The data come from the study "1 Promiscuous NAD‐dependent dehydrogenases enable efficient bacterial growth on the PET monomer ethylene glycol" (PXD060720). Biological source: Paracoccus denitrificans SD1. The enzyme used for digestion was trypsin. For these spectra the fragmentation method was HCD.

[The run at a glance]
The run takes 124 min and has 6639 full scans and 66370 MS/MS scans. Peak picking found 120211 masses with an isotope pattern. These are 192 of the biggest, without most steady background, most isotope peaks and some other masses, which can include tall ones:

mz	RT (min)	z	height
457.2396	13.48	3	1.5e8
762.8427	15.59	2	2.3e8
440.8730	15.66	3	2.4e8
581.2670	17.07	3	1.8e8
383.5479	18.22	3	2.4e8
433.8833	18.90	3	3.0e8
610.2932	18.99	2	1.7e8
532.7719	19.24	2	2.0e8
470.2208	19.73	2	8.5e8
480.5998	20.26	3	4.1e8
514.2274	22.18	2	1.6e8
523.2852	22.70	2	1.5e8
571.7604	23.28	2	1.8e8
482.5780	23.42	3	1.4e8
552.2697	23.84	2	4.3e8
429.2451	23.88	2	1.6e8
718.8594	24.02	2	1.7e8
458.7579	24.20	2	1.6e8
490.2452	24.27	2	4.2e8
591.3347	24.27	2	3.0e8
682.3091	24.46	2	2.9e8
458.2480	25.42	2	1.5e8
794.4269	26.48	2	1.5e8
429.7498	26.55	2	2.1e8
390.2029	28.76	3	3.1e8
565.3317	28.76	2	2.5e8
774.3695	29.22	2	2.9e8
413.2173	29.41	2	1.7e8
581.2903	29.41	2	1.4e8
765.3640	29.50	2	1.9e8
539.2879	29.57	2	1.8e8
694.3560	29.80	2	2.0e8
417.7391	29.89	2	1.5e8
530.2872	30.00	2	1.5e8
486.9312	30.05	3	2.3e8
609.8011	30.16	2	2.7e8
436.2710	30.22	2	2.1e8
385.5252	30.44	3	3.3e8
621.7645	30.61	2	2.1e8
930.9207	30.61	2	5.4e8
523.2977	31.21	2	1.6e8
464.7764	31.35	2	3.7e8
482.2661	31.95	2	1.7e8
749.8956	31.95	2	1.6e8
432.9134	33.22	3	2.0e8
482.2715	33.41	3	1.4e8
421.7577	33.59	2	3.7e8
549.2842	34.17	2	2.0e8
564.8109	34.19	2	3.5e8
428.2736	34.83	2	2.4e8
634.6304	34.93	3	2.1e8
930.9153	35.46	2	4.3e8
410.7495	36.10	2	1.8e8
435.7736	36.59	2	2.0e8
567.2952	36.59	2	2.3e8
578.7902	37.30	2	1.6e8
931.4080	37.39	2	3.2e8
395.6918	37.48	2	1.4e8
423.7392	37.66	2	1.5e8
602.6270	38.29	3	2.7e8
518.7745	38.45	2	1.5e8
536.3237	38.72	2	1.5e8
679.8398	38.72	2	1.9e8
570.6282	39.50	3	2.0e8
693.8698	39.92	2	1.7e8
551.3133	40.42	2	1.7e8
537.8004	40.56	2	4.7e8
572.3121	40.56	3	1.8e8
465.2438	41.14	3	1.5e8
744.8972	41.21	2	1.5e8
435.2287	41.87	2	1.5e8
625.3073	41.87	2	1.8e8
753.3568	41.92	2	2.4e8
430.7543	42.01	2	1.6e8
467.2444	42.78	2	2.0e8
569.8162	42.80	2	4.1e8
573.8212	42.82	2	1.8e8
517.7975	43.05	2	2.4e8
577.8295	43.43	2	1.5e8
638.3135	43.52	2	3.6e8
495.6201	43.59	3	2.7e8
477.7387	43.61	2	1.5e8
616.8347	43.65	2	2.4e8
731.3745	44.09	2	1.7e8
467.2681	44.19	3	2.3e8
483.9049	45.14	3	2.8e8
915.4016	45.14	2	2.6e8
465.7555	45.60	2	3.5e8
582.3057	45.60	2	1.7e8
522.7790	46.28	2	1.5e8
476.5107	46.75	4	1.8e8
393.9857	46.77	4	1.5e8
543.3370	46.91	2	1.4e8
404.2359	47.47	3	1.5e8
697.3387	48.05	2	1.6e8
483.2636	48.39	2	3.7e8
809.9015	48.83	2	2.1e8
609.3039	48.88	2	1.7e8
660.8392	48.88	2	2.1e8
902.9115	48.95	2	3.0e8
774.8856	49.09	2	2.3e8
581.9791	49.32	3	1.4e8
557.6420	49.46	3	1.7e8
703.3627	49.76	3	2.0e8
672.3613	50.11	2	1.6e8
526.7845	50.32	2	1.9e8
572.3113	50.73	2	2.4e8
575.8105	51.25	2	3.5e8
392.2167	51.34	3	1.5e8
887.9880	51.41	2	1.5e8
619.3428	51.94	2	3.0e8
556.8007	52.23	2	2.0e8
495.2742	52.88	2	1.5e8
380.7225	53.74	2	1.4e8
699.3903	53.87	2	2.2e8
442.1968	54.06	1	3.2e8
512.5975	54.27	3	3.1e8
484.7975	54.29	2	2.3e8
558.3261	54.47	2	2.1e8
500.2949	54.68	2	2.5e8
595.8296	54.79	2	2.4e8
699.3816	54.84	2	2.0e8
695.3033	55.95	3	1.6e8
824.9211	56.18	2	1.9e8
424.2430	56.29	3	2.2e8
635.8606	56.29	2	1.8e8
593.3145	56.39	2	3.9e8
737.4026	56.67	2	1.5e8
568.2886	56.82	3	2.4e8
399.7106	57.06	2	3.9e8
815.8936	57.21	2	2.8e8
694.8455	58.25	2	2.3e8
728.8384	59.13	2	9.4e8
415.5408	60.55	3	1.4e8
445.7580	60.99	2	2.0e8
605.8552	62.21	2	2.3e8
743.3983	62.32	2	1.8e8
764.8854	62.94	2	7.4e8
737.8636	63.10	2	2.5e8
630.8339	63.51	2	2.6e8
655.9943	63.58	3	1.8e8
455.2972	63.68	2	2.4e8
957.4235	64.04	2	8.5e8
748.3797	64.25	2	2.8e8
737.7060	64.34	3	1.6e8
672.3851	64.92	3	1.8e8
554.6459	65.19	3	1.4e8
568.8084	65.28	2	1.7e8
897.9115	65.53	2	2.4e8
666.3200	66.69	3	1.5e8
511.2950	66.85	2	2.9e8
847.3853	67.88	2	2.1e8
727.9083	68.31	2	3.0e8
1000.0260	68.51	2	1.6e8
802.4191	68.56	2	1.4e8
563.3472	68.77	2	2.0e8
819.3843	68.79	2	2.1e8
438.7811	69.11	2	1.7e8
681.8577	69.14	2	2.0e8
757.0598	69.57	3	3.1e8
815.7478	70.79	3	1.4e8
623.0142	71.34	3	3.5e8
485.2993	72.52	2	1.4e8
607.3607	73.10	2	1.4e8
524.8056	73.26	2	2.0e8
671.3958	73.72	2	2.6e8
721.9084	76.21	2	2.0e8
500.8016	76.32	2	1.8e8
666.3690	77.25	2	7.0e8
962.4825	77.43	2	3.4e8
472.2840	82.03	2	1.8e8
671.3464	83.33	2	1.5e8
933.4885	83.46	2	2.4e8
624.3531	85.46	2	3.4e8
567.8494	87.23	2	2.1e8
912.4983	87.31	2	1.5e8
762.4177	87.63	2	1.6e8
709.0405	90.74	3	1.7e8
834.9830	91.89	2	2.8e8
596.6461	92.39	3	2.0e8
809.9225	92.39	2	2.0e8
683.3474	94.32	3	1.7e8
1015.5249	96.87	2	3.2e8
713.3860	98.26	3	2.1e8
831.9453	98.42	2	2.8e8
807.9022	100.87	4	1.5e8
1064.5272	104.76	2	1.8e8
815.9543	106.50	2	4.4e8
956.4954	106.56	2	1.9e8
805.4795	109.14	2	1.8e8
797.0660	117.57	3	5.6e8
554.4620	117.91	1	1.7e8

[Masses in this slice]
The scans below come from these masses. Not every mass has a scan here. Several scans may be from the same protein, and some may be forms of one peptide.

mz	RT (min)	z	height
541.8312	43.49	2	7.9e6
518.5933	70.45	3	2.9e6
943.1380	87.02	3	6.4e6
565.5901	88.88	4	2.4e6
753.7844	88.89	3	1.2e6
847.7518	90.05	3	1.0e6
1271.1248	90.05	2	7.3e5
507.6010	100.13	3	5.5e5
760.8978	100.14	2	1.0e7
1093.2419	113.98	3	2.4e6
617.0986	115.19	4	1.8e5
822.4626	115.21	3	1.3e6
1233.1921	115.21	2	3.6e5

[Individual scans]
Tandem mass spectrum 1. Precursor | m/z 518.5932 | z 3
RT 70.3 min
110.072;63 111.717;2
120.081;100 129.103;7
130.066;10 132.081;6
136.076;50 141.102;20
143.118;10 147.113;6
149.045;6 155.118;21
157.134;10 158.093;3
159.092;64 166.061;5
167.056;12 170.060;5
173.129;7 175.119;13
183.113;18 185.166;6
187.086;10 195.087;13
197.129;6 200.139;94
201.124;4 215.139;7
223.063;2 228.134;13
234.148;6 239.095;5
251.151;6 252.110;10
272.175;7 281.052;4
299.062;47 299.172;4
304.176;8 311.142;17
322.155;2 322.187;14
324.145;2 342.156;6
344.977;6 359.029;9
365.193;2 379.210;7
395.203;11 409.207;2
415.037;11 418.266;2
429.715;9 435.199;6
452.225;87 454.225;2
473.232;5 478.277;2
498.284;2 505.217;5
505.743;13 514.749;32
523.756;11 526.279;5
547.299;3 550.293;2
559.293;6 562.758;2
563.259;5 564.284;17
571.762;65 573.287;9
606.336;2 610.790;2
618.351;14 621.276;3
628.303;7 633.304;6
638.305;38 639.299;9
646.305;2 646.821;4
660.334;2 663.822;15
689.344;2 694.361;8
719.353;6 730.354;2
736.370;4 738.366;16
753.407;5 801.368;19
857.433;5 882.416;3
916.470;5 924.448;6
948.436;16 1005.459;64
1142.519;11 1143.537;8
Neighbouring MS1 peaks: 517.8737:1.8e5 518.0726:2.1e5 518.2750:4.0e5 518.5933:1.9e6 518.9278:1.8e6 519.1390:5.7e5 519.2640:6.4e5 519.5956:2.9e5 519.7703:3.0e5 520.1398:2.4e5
Interpreted peaks:
imm H: 110.072
imm F: 120.081
imm Y: 136.076
y1-17: 158.093
imm W: 159.092
y1: 175.119
internal HG: 195.087
a2: 200.139
b2: 228.134
internal IH: 251.151
b3: 299.172
y5-17^2: 311.142
internal AIH: 322.187
internal HGF: 342.156
internal AIHG: 379.210
y3: 395.203
y4-17: 435.199
y4: 452.225
internal HGFY: 505.217
y9^2: 571.762
b6: 606.336
y5-17: 621.276
y10^2: 628.303
y5: 638.305
y11^2: 663.822
b7: 753.407
y6: 801.368
b8: 916.470
y7: 948.436
y8: 1005.459
y9: 1142.519
Putative peptide: NIAIHGFYWGGYR, secure

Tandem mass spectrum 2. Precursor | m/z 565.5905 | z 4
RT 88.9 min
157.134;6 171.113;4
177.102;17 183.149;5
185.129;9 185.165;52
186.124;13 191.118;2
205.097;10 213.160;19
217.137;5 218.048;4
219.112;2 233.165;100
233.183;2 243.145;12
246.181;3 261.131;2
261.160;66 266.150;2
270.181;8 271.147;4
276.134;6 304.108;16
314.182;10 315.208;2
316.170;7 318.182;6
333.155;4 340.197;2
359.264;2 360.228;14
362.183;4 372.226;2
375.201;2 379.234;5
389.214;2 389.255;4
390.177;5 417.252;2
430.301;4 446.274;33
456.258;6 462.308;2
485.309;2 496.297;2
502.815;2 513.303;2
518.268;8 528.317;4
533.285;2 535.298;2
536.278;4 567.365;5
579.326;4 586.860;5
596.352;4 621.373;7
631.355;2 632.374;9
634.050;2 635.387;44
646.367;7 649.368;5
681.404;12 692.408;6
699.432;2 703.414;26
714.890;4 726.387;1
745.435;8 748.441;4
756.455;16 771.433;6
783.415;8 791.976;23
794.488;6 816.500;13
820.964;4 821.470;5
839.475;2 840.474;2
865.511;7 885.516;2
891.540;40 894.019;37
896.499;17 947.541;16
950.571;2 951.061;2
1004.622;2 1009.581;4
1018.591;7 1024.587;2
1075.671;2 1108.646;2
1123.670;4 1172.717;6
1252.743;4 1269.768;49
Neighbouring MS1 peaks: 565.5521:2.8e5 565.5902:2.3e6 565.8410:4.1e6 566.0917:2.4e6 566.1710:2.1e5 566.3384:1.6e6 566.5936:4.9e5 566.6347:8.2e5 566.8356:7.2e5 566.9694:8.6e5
Interpreted peaks:
internal AL-28: 157.134
internal IG: 171.113
internal GF-28: 177.102
internal AL: 185.129
internal LV-28: 185.165
internal GK: 186.124
internal FA-28: 191.118
internal GF: 205.097
internal LV: 213.160
internal FA: 219.112
a2: 233.165
b2-18: 243.145
y2: 246.181
b2: 261.160
internal PPA: 266.150
internal VIG: 270.181
internal GFA: 276.134
internal AGGK: 314.182
internal IGF: 318.182
internal GFAG: 333.155
internal GGKP: 340.197
y3: 359.264
b3: 360.228
internal PPAL: 379.234
internal VIGF: 417.252
y4: 430.301
y8^2: 446.274
y9^2: 502.815
y16^3: 528.317
internal PLNHA: 533.285
y5: 567.365
y11^2: 586.860
y18^3: 596.352
y19^3: 634.050
y12^2: 635.387
internal PLNHAL: 646.367
y6: 681.404
y13^2: 699.432
b7: 748.441
y15^2: 756.455
y16^2: 791.976
y7: 794.488
y17^2: 865.511
y18-17^2: 885.516
y8: 891.540
y18^2: 894.019
y19^2: 950.571
y9: 1004.622
y10: 1075.671
y11: 1172.717
y12-17: 1252.743
y12: 1269.768
Putative peptide: FLVIGFAGGKPPALPLNHALVK, secure

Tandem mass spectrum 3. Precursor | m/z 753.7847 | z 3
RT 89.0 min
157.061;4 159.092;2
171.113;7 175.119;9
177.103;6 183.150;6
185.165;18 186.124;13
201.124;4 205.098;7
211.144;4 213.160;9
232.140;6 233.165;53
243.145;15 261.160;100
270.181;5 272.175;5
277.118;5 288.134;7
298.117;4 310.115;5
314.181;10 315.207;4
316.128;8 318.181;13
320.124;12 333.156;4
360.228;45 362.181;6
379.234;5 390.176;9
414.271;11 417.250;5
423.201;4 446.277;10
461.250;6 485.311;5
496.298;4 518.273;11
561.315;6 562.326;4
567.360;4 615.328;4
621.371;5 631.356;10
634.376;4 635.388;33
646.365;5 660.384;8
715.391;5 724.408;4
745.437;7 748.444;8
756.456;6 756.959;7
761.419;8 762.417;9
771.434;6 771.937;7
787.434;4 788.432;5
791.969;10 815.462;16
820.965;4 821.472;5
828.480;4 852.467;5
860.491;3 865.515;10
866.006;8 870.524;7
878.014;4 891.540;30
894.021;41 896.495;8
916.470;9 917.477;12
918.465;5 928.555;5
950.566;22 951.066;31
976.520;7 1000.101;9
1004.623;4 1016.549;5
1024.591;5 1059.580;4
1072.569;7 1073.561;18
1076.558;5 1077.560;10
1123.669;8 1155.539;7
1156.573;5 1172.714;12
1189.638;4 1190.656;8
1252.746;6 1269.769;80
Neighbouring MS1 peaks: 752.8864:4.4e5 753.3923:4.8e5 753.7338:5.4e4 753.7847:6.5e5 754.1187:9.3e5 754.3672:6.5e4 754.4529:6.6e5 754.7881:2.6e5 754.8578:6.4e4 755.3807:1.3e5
The same neutral mass as scan 2, at another charge and at about the same time. The peaks in common include that scan's y11, y12, y12^2, y15^2, y16^2, y17^2, y18^2 and y19^2.
Interpreted peaks:
internal IG: 171.113
internal GF-28: 177.103
internal LP-28: 183.150
internal LV-28: 185.165
internal GK: 186.124
internal GF: 205.098
internal LP: 211.144
internal LV: 213.160
a2: 233.165
internal GGK: 243.145
b2: 261.160
internal VIG: 270.181
internal AGGK: 314.181
internal IGF: 318.181
internal GFAG: 333.156
b3: 360.228
internal PPAL: 379.234
internal VIGF: 417.250
y8^2: 446.277
y5: 567.360
y12^2: 635.388
internal PLNHAL: 646.365
b7: 748.444
y15^2: 756.456
y15^2 isotope: 756.959
y16^2: 791.969
y17^2: 865.515
y8: 891.540
y18^2: 894.021
y19^2: 950.566
y19^2 isotope: 951.066
y20^2: 1000.101
y9: 1004.623
y11: 1172.714
y12-17: 1252.746
y12: 1269.769
Putative peptide: FLVIGFAGGKPPALPLNHALVK, secure

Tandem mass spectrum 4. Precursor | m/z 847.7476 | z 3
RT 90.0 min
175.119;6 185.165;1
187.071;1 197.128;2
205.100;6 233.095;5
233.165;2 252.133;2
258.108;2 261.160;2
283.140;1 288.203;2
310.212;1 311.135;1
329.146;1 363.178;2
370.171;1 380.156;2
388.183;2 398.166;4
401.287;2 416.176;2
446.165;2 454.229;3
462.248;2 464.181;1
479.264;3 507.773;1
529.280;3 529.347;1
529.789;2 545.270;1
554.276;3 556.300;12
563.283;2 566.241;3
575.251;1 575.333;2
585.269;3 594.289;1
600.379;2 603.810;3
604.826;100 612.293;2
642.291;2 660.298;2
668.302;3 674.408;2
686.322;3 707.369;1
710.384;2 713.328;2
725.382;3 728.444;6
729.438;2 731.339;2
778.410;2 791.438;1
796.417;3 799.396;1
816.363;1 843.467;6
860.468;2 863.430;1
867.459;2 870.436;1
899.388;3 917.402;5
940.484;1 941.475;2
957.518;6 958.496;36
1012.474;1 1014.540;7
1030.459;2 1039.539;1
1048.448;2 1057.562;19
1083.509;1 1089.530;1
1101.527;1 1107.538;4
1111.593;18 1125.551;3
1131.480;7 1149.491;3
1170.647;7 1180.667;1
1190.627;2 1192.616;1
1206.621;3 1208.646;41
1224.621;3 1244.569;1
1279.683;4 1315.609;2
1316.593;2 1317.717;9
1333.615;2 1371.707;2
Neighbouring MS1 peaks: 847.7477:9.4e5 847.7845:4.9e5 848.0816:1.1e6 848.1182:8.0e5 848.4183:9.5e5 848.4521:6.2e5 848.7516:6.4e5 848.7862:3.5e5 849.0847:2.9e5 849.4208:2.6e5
Interpreted peaks:
y1: 175.119
internal GE: 187.071
internal PV: 197.128
a2: 205.100
b2: 233.095
internal PPG: 252.133
internal AGE: 258.108
internal SGSP: 329.146
y3: 363.178
internal PVAGE: 454.229
y4: 462.248
b5: 464.181
y9^2: 479.264
y10^2: 507.773
y11^2: 556.300
y5: 575.333
internal PVAGEM: 585.269
y12^2: 604.826
b7-18: 642.291
b7: 660.298
y6: 674.408
b8-18: 713.328
b8: 731.339
y8: 860.468
b10-18: 899.388
b10: 917.402
y9-17: 940.484
y19^2: 941.475
y9: 957.518
y10: 1014.540
y21^2: 1039.539
b11: 1048.448
y11: 1111.593
b12-18: 1131.480
b12: 1149.491
y12-18: 1190.627
y12: 1208.646
b13-18: 1244.569
y13: 1279.683
b14-18: 1315.609
b14: 1333.615
Putative peptide: TMSGSPVAGEMTLAPPGPGEVLVGMR, probable

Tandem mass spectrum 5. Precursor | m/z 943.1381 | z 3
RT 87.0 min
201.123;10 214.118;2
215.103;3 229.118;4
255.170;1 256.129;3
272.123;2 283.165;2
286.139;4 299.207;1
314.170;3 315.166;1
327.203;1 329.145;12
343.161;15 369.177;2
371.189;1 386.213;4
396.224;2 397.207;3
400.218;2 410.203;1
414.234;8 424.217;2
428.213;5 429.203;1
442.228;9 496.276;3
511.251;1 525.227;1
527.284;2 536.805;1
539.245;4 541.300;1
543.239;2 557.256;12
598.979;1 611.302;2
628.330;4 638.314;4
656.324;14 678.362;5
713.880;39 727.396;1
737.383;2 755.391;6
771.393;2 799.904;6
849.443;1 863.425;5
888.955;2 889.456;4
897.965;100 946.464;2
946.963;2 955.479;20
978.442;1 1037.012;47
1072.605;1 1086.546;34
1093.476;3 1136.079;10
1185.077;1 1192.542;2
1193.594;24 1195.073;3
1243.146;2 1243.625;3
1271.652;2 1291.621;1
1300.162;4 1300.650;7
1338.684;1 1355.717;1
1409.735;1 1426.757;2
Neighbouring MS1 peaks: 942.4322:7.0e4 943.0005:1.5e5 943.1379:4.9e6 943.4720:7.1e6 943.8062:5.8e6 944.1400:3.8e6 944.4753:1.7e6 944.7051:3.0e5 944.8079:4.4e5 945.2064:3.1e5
Interpreted peaks:
a2: 201.123
internal GGV: 214.118
internal VD: 215.103
b2: 229.118
internal GVD: 272.123
b3: 286.139
internal VDV: 314.170
a4: 315.166
internal LGGV: 327.203
internal GGVD: 329.145
b4: 343.161
internal DPVG: 369.177
internal GVDV: 371.189
y4: 386.213
a5: 414.234
b5-18: 424.217
b5: 442.228
y11^2: 536.805
b6-18: 539.245
b6: 557.256
a7: 628.330
b7-18: 638.314
b7: 656.324
y14^2: 678.362
y15^2: 713.880
a8: 727.396
b8-18: 737.383
b8: 755.391
y16^2: 771.393
y17^2: 799.904
y18^2: 849.443
y19-18^2: 888.955
y19-17^2: 889.456
y19^2: 897.965
y20-17^2: 946.963
y20^2: 955.479
y21^2: 1037.012
y11: 1072.605
y22^2: 1086.546
y23^2: 1136.079
y24-17^2: 1185.077
y24^2: 1193.594
y14-17: 1338.684
y14: 1355.717
y15-17: 1409.735
y15: 1426.757
Putative peptide: DLGGVDVVYDPVGDAPGEAAFGALRPGGR, secure

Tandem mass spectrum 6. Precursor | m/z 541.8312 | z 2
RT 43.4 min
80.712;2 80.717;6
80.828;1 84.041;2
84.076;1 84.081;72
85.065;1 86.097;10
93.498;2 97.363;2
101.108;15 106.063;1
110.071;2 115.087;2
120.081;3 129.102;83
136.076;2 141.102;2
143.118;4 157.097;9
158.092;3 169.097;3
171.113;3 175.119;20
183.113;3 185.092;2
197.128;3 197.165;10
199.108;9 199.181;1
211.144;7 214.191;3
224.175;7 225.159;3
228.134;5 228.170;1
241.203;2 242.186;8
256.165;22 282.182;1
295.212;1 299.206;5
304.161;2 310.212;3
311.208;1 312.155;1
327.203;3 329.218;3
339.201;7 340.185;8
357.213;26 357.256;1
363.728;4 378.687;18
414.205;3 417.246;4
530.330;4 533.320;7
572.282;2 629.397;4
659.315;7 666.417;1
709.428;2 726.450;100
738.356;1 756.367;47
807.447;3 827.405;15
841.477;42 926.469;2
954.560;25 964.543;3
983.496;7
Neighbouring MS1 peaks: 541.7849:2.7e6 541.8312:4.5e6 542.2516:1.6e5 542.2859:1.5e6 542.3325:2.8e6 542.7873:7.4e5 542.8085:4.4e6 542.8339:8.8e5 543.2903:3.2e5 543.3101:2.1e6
Interpreted peaks:
imm K-17: 84.081
imm L/I: 86.097
a1: 101.108
y1-17: 158.092
y1: 175.119
internal PV: 197.128
a2: 214.191
b2-18: 224.175
b2-17: 225.159
b2: 242.186
y2: 304.161
internal PVL: 310.212
internal DPV: 312.155
a3: 329.218
b3-18: 339.201
b3-17: 340.185
b3: 357.213
y6^2: 363.728
y3: 417.246
y4: 530.330
p-17^2: 533.320
y5: 629.397
b6: 666.417
y6-17: 709.428
y6: 726.450
y7: 841.477
y8: 954.560
Putative peptide: KLDPVLLER, secure
Probably co-isolated: VGVAPSFSYR (2+, m/z 541.78): b2 157.097, b3 256.165, b4 327.203, y4 572.282, y5 659.315, y6 756.367, y7 827.405, y8 926.469, y9 983.496

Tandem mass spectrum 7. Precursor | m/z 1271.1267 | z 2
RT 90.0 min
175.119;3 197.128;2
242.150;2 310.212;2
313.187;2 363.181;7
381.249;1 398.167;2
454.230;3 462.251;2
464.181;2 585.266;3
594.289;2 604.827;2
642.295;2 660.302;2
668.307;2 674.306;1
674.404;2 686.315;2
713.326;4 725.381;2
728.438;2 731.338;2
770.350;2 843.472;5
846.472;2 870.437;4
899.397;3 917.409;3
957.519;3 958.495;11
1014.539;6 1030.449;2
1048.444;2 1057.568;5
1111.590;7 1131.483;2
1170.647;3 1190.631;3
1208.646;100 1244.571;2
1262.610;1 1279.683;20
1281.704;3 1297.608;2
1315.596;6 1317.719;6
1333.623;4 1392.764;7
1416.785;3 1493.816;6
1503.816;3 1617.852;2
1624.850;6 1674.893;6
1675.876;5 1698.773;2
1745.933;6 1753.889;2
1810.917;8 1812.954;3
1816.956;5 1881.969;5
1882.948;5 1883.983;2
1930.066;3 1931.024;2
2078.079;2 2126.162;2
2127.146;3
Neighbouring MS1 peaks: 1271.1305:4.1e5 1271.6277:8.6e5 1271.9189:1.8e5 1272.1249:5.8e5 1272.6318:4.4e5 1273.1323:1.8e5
The same neutral mass as scan 4, in a different charge state and at about the same time. Shared peaks include that scan's y3, y4, y6, y9, y10, y11, y12 and y13.
Interpreted peaks:
y1: 175.119
internal PV: 197.128
y3: 363.181
internal PVAGE: 454.230
y4: 462.251
b5: 464.181
internal PVAGEM: 585.266
b7-18: 642.295
b7: 660.302
y6: 674.404
b8-18: 713.326
b8: 731.338
b9-18: 770.350
b10-18: 899.397
b10: 917.409
y9: 957.519
y10: 1014.539
b11: 1048.444
y11: 1111.590
b12-18: 1131.483
y12-18: 1190.631
y12: 1208.646
b13-18: 1244.571
p-17^2: 1262.610
y13: 1279.683
b14-18: 1315.596
b14: 1333.623
y14: 1392.764
y15: 1493.816
y16: 1624.850
y17: 1753.889
y18: 1810.917
y19: 1881.969
y21: 2078.079
Putative peptide: TMSGSPVAGEMTLAPPGPGEVLVGMR, secure

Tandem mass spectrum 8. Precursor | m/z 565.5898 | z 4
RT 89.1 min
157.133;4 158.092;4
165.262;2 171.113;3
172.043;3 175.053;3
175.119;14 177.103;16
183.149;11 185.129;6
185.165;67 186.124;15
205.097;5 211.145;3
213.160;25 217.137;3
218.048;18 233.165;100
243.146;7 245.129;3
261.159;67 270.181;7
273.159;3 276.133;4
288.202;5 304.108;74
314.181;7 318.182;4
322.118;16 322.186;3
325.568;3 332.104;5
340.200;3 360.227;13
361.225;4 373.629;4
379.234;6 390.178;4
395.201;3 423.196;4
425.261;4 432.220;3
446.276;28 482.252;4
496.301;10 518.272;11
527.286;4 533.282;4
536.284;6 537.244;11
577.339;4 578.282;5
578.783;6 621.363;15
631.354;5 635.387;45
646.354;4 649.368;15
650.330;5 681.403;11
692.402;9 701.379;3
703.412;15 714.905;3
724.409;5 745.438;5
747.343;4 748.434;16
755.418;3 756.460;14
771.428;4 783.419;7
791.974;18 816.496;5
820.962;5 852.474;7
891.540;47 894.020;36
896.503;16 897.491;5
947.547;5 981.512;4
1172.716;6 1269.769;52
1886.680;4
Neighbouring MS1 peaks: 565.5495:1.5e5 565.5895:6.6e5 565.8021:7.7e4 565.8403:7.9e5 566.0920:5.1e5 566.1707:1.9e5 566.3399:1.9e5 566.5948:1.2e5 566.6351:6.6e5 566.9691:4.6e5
Same neutral mass as scan 3, at another charge and at about the same time. Recurring here: that scan's y8, y8^2, y11, y12, y12^2, y15^2, y16^2 and y18^2.
Interpreted peaks:
internal AL-28: 157.133
internal IG: 171.113
internal GF-28: 177.103
internal LP-28: 183.149
internal AL: 185.129
internal LV-28: 185.165
internal GK: 186.124
internal GF: 205.097
internal LP: 211.145
internal LV: 213.160
a2: 233.165
b2-18: 243.146
b2: 261.159
internal VIG: 270.181
internal GFA: 276.133
internal AGGK: 314.181
internal IGF: 318.182
internal HAL: 322.186
internal GGKP: 340.200
b3: 360.227
internal PPAL: 379.234
y8^2: 446.276
internal PLNHA: 533.282
y17^3: 577.339
y12^2: 635.387
y6: 681.403
b7: 748.434
y15^2: 756.460
y16^2: 791.974
y8: 891.540
y18^2: 894.020
y11: 1172.716
y12: 1269.769
Putative peptide: FLVIGFAGGKPPALPLNHALVK, probable

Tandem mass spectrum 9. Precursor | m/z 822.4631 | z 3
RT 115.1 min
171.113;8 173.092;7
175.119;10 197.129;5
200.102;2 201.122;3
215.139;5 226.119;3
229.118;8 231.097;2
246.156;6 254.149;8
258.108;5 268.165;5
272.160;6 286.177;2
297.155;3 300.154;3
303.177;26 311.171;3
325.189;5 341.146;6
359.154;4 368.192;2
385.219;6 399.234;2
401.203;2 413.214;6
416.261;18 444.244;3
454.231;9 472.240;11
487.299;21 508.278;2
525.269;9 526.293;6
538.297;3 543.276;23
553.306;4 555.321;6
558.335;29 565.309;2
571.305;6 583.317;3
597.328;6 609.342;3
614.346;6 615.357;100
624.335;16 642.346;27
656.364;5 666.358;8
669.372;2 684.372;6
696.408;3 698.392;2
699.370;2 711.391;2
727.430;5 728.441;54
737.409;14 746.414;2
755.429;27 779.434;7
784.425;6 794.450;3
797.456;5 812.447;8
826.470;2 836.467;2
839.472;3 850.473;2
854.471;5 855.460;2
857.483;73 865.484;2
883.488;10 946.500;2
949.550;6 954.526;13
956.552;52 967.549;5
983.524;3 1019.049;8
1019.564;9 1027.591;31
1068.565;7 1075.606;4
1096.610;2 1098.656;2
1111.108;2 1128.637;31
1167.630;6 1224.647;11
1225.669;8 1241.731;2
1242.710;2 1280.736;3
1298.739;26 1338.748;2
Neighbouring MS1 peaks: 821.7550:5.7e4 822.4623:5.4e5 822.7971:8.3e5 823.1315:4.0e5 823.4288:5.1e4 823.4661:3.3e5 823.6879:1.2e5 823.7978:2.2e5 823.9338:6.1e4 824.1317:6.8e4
Interpreted peaks:
internal AV: 171.113
internal TA: 173.092
y1: 175.119
internal TL-18: 197.129
internal GAA: 200.102
internal VE-28: 201.122
internal TL: 215.139
internal VE: 229.118
internal ET: 231.097
y2: 246.156
internal GLT-18: 254.149
b3: 258.108
internal TLA-18: 268.165
internal GLT: 272.160
internal TLA: 286.177
internal AVE: 300.154
y3: 303.177
b4-18: 341.146
b4: 359.154
y4-17: 399.234
internal GETL: 401.203
y4: 416.261
a5: 444.244
b5-18: 454.231
b5: 472.240
y5: 487.299
b6-18: 525.269
b6: 543.276
y6: 558.335
a7: 614.346
y7: 615.357
b7-18: 624.335
b7: 642.346
a8: 727.430
y8: 728.441
b8: 755.429
b9: 812.447
y9-18: 839.472
y9: 857.483
b10-18: 865.484
b10: 883.488
b11: 954.526
y10: 956.552
y11: 1027.591
b13: 1068.565
y12: 1128.637
b14: 1167.630
b15: 1224.647
y13: 1241.731
y14-18: 1280.736
y14: 1298.739
Putative peptide: AGETLAVLGAAGGVGLTAVEIGAALGAR, secure

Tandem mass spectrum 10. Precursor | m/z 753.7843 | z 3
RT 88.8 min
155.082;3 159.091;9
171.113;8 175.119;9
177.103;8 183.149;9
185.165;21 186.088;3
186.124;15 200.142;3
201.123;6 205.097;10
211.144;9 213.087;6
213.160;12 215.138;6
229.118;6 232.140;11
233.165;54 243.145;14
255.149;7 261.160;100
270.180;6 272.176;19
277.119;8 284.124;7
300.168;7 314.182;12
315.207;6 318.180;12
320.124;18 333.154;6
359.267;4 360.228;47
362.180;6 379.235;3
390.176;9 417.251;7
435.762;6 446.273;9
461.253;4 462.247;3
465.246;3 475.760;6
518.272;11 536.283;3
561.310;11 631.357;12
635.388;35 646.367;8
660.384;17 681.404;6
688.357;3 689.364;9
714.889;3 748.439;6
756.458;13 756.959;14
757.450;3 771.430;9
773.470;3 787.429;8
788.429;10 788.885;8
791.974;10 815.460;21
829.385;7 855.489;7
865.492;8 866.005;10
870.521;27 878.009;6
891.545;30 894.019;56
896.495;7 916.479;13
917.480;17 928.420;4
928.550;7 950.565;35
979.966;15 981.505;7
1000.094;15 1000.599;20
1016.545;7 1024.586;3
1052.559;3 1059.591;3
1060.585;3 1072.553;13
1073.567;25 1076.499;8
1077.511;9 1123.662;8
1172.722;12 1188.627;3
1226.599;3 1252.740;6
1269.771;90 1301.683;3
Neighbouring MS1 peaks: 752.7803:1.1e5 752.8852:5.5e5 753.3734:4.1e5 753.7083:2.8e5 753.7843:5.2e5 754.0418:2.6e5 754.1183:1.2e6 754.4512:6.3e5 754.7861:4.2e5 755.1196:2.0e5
The same neutral mass as scan 8, at another charge and at about the same time. The peaks in common include that scan's y8, y8^2, y11, y12, y12^2, y15^2, y16^2 and y18^2.
Interpreted peaks:
internal IG: 171.113
internal GF-28: 177.103
internal LP-28: 183.149
internal LV-28: 185.165
internal AGG: 186.088
internal GK: 186.124
internal GF: 205.097
internal LP: 211.144
internal LV: 213.160
a2: 233.165
b2-18: 243.145
b2: 261.160
internal VIG: 270.180
internal AGGK: 314.182
internal IGF: 318.180
internal GFAG: 333.154
y3: 359.267
b3: 360.228
internal PPAL: 379.235
internal VIGF: 417.251
y8^2: 446.273
internal PLNH: 462.247
y12^2: 635.388
internal PLNHAL: 646.367
y6: 681.404
b7: 748.439
y15^2: 756.458
y15^2 isotope: 756.959
y16^2: 791.974
y8: 891.545
y18^2: 894.019
y19^2: 950.565
y20^2: 1000.094
y20^2 isotope: 1000.599
y11: 1172.722
y12-17: 1252.740
y12: 1269.771
Putative peptide: FLVIGFAGGKPPALPLNHALVK, secure

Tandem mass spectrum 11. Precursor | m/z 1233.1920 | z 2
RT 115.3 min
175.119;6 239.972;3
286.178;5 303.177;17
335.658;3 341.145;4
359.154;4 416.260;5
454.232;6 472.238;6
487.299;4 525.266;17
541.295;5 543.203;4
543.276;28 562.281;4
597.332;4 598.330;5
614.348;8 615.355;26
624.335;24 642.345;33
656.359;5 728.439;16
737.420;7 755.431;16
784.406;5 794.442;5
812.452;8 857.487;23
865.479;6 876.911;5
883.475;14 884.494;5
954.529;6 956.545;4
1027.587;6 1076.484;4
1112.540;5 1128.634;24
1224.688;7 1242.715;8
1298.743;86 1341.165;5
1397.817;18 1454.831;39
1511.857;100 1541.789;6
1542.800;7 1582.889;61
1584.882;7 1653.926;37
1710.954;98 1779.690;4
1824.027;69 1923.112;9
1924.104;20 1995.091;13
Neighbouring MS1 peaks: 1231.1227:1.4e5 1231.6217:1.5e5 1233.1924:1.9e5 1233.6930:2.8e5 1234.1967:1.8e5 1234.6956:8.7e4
Same neutral mass as scan 9, at another charge and at about the same time. Shared peaks include that scan's y5, y7, y8, y9, y10, y11, y12 and y14.
Interpreted peaks:
y1: 175.119
internal TLA: 286.178
y3: 303.177
b4-18: 341.145
b4: 359.154
y4: 416.260
b5-18: 454.232
b5: 472.238
y5: 487.299
b6-18: 525.266
b6: 543.276
y7-17: 598.330
a7: 614.348
y7: 615.355
b7-18: 624.335
b7: 642.345
y8: 728.439
b8-18: 737.420
b8: 755.431
b9-18: 794.442
b9: 812.452
y9: 857.487
b10-18: 865.479
b10: 883.475
b11: 954.529
y10: 956.545
y11: 1027.587
y12: 1128.634
p-17^2: 1224.688
y14: 1298.743
y15: 1397.817
y16: 1454.831
y17: 1511.857
y18: 1582.889
y19: 1653.926
y20: 1710.954
y21: 1824.027
y22: 1923.112
y22 isotope: 1924.104
Putative peptide: AGETLAVLGAAGGVGLTAVEIGAALGAR, secure

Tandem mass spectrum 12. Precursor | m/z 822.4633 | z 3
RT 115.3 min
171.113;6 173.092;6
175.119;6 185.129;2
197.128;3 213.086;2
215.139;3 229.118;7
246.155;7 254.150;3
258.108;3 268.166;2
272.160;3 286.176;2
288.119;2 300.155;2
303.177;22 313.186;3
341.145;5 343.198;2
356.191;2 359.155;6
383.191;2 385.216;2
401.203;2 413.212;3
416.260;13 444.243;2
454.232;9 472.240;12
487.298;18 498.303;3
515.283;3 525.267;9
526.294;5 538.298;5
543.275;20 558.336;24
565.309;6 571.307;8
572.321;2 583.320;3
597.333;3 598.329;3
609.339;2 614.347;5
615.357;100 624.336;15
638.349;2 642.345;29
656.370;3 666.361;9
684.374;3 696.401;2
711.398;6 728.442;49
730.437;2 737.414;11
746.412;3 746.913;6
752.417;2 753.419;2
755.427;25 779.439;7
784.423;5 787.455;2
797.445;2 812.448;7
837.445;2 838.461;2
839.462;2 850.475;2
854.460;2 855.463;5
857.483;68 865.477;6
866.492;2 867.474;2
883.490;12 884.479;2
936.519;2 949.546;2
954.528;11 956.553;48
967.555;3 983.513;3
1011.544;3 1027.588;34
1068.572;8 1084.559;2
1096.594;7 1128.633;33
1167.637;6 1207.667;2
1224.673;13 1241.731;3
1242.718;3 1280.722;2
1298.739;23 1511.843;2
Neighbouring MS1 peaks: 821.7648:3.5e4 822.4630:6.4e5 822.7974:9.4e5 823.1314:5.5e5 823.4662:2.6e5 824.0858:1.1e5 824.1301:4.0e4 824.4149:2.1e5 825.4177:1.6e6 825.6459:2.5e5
The same precursor as scan 9 and at about the same time. The peaks in common include scan 9's y7, y8, y9, y10, y11, y12, y13 and y14.
Interpreted peaks:
internal AV: 171.113
internal TA: 173.092
y1: 175.119
internal LA: 185.129
internal TL-18: 197.128
internal TL: 215.139
internal VE: 229.118
y2: 246.155
internal GLT-18: 254.150
b3: 258.108
internal TLA-18: 268.166
internal GLT: 272.160
internal TLA: 286.176
internal GET: 288.119
internal AVE: 300.155
y3: 303.177
internal LGAA: 313.186
b4-18: 341.145
internal GLTA: 343.198
b4: 359.155
internal GETL: 401.203
y4: 416.260
a5: 444.243
b5-18: 454.232
b5: 472.240
y5: 487.298
a6: 515.283
b6-18: 525.267
b6: 543.275
y6: 558.336
y7-17: 598.329
a7: 614.347
y7: 615.357
b7-18: 624.336
b7: 642.345
y8: 728.442
b8-18: 737.414
b8: 755.427
b9: 812.448
y9: 857.483
b10-18: 865.477
b10: 883.490
b11-18: 936.519
b11: 954.528
y10: 956.553
b12: 1011.544
y11: 1027.588
b13: 1068.572
y12: 1128.633
b14: 1167.637
y13: 1241.731
y14-18: 1280.722
y14: 1298.739
y17: 1511.843
Putative peptide: AGETLAVLGAAGGVGLTAVEIGAALGAR, secure

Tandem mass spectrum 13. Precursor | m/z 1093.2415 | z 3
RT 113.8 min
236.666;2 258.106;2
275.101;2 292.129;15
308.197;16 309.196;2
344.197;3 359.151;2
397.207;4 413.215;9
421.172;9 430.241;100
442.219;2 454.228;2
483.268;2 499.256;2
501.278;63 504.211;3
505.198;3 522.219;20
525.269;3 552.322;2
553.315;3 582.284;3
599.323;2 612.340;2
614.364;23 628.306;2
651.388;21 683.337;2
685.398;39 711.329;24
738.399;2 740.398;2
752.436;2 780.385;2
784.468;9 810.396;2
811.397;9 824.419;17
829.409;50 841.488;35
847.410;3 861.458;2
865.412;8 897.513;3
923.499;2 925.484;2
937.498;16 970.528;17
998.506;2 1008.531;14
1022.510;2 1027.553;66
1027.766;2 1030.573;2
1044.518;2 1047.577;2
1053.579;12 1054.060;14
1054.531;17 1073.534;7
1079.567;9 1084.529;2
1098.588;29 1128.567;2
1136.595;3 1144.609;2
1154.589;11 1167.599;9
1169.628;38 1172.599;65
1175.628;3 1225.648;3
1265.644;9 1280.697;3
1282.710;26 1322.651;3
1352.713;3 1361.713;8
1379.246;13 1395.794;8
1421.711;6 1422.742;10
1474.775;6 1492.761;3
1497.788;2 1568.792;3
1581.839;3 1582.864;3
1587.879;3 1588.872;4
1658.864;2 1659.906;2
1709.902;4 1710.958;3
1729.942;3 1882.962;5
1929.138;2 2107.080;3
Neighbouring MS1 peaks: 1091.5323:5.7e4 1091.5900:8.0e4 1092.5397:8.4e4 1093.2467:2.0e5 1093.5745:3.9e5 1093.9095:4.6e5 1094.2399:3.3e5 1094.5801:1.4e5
Interpreted peaks:
internal QE: 258.106
b2-17: 275.101
b2: 292.129
internal PPL: 308.197
internal PFV: 344.197
internal PGLE: 397.207
y4-17: 413.215
b3: 421.172
y4: 430.241
internal PGLEG: 454.228
y5-18: 483.268
y5: 501.278
b4-18: 504.211
b4-17: 505.198
b4: 522.219
internal PGLEGA: 525.269
internal PPLPF: 552.322
y6: 614.364
internal PPLPFV: 651.388
y7: 685.398
y8: 784.468
b7-18: 811.397
b7: 829.409
y9: 841.488
y10: 970.528
y11: 1027.553
b9: 1073.534
y12: 1098.588
a10: 1144.609
b10-18: 1154.589
y13: 1169.628
b10: 1172.599
y14: 1282.710
y15: 1395.794
b13-17: 1422.742
b14: 1568.792
y19: 1709.902
Putative peptide: YQETPPLPFVPGLEGAGEILAAGEGVALAPGTR, secure

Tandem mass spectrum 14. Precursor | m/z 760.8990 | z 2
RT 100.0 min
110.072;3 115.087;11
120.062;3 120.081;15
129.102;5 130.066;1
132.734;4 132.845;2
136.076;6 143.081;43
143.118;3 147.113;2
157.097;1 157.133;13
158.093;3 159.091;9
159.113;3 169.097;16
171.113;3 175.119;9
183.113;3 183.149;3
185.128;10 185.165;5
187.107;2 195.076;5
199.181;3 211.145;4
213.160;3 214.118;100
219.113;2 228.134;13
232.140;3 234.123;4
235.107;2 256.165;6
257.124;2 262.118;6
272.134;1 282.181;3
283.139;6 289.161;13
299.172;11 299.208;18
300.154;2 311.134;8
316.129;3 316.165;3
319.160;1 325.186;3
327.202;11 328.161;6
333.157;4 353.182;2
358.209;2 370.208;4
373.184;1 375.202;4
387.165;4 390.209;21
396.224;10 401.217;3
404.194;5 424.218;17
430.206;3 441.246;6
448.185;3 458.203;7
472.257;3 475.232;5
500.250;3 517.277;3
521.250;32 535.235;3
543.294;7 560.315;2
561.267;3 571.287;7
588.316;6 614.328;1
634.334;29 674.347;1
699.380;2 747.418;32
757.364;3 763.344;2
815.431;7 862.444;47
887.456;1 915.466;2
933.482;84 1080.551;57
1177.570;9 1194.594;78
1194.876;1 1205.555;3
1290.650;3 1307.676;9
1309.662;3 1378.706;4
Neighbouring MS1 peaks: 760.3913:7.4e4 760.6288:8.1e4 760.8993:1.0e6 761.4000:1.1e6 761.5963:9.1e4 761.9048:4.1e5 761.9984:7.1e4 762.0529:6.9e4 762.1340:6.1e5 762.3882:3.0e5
Interpreted peaks:
a2: 115.087
imm F: 120.081
b2: 143.081
internal AL-28: 157.133
y1-17: 158.093
y1: 175.119
internal AL: 185.128
b3: 214.118
internal FA: 219.113
internal LN: 228.134
y2: 232.140
internal NF-28: 234.123
internal AAL: 256.165
internal NF: 262.118
y3-17: 272.134
y3: 289.161
internal ALN: 299.172
a4: 299.208
internal ADL: 300.154
b4: 327.202
internal NFA: 333.157
internal AALN: 370.208
y4-17: 373.184
internal LNF: 375.202
y4: 390.209
b5-17: 424.218
b5: 441.246
internal NFAD: 448.185
y5: 521.250
a6: 560.315
b6-17: 571.287
b6: 588.316
y6: 634.334
y7: 747.418
y8: 862.444
b9: 887.456
y9-18: 915.466
y9: 933.482
y10: 1080.551
y11-17: 1177.570
y11: 1194.594
y12-17: 1290.650
y12: 1307.676
y13: 1378.706
Putative peptide: AAALNFADLLMTGGR, secure

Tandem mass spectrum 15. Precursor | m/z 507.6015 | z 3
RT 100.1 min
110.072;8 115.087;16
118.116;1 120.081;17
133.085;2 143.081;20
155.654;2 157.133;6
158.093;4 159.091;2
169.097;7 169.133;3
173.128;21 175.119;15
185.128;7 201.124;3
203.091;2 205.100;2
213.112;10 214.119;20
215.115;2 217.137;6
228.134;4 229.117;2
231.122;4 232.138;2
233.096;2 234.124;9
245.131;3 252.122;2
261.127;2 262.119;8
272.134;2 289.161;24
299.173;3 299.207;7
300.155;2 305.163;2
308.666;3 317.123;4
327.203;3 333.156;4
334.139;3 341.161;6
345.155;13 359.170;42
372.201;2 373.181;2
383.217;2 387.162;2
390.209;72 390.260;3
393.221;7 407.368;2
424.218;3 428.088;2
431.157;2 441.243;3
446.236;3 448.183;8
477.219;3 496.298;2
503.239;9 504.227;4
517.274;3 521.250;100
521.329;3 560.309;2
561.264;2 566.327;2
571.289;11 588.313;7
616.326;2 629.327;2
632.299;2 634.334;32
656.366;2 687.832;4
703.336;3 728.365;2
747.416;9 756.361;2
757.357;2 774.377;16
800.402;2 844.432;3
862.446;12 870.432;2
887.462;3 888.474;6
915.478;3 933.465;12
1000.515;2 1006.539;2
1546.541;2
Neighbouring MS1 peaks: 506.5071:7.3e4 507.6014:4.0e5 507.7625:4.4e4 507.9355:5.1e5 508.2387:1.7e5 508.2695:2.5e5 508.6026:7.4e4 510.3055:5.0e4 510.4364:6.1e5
The same neutral mass as scan 14, at another charge and at about the same time. Recurring here: scan 14's y1, y2, y3, y4, y5, y6, y7 and y8.
Interpreted peaks:
a2: 115.087
imm F: 120.081
b2: 143.081
internal AL-28: 157.133
y1-17: 158.093
y1: 175.119
internal AL: 185.128
internal DL-28: 201.124
internal MT-28: 205.100
b3: 214.119
y2-17: 215.115
internal LM-28: 217.137
internal LN: 228.134
internal DL: 229.117
y2: 232.138
internal MT: 233.096
internal NF-28: 234.124
internal LM: 245.131
y5-18^2: 252.122
y5^2: 261.127
internal NF: 262.119
y3-17: 272.134
y3: 289.161
internal ALN: 299.173
a4: 299.207
internal ADL: 300.155
y6-18^2: 308.666
b4: 327.203
internal NFA: 333.156
internal FAD: 334.139
y4-18: 372.201
y4-17: 373.181
y4: 390.209
b5-17: 424.218
b5: 441.243
internal ALNF: 446.236
internal NFAD: 448.183
y5-18: 503.239
y5-17: 504.227
y5: 521.250
b6-17: 571.289
b6: 588.313
y6-18: 616.326
y6: 634.334
y7: 747.416
b8-18: 756.361
b8-17: 757.357
b8: 774.377
y8-18: 844.432
y8: 862.446
b9-17: 870.432
b9: 887.462
y9-18: 915.478
Putative peptide: AAALNFADLLMTGGR, secure

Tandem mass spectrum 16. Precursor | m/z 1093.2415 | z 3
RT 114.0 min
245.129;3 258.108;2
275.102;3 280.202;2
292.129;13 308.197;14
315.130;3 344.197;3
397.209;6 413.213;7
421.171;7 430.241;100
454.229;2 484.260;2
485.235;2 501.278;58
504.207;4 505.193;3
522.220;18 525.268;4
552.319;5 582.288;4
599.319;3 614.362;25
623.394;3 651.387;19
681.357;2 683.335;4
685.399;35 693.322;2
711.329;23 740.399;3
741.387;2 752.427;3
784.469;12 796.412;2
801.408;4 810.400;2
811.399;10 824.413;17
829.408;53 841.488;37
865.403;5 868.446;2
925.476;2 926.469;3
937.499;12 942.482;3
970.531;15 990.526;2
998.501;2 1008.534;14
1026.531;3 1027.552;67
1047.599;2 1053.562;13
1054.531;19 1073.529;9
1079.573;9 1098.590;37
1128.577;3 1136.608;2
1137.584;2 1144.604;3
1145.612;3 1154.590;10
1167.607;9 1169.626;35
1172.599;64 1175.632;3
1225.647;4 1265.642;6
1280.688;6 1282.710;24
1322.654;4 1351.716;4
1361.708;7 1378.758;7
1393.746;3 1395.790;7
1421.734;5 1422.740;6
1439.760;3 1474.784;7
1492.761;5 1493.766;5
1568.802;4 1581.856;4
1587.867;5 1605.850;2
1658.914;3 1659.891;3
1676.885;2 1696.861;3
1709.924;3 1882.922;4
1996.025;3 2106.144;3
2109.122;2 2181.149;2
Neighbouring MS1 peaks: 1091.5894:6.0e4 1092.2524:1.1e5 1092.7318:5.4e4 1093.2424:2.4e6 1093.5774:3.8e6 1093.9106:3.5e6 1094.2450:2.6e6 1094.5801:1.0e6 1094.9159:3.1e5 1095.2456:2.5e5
Same precursor as scan 13 and at about the same time. The peaks in common include scan 13's y9, y10, y11, y12, y13, y14, y15 and y19.
Interpreted peaks:
internal PF: 245.129
internal QE: 258.108
b2-17: 275.102
b2: 292.129
internal PPL: 308.197
internal EGAG: 315.130
internal PFV: 344.197
internal PGLE: 397.209
y4-17: 413.213
b3: 421.171
y4: 430.241
internal PGLEG: 454.229
y5: 501.278
b4-18: 504.207
b4-17: 505.193
b4: 522.220
internal PGLEGA: 525.268
internal PPLPF: 552.319
y6: 614.362
internal PPLPFV: 651.387
y7: 685.399
y8: 784.469
a7: 801.408
b7-18: 811.399
b7: 829.408
y9: 841.488
b8: 926.469
y10: 970.531
y11: 1027.552
y23^2: 1053.562
b9: 1073.529
y12: 1098.590
a10: 1144.604
a10 isotope: 1145.612
b10-18: 1154.590
y13: 1169.626
b10: 1172.599
y14: 1282.710
y29^2: 1378.758
y15: 1395.790
b13-18: 1421.734
b13-17: 1422.740
b13: 1439.760
b14: 1568.802
y17: 1581.856
b16: 1696.861
y19: 1709.924
b18: 1882.922
Putative peptide: YQETPPLPFVPGLEGAGEILAAGEGVALAPGTR, secure

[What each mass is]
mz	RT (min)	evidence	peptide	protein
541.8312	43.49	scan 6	KLDPVLLER	Alcohol dehydrogenase, zinc-binding domain protein (A1B1U6)
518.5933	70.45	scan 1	NIAIHGFYWGGYR	Alcohol dehydrogenase, zinc-binding domain protein (A1B1U6)
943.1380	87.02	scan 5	DLGGVDVVYDPVGDAPGEAAFGALRPGGR	Alcohol dehydrogenase, zinc-binding domain protein (A1B1U6)
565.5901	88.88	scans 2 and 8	FLVIGFAGGKPPALPLNHALVK	Alcohol dehydrogenase, zinc-binding domain protein (A1B1U6)
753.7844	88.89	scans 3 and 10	FLVIGFAGGKPPALPLNHALVK	Alcohol dehydrogenase, zinc-binding domain protein (A1B1U6)
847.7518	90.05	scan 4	TMSGSPVAGEMTLAPPGPGEVLVGMR	Alcohol dehydrogenase, zinc-binding domain protein (A1B1U6)
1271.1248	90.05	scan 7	TMSGSPVAGEMTLAPPGPGEVLVGMR	Alcohol dehydrogenase, zinc-binding domain protein (A1B1U6)
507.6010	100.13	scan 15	AAALNFADLLMTGGR	Alcohol dehydrogenase, zinc-binding domain protein (A1B1U6)
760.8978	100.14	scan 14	AAALNFADLLMTGGR	Alcohol dehydrogenase, zinc-binding domain protein (A1B1U6)
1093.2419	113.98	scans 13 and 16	YQETPPLPFVPGLEGAGEILAAGEGVALAPGTR	Alcohol dehydrogenase, zinc-binding domain protein (A1B1U6)
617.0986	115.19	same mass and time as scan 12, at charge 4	AGETLAVLGAAGGVGLTAVEIGAALGAR	Alcohol dehydrogenase, zinc-binding domain protein (A1B1U6)
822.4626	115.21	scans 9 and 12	AGETLAVLGAAGGVGLTAVEIGAALGAR	Alcohol dehydrogenase, zinc-binding domain protein (A1B1U6)
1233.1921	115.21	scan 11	AGETLAVLGAAGGVGLTAVEIGAALGAR	Alcohol dehydrogenase, zinc-binding domain protein (A1B1U6)

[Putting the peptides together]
- Scans 1, 2, 3, 4, 5, 6, 7, 8, 9, 10, 11, 12, 13, 14, 15 and 16: 8 peptides of Alcohol dehydrogenase, zinc-binding domain protein (Pden_1389, A1B1U6). These scans cover residues 12-85, 139-166 and 203-275 of its 322 residues.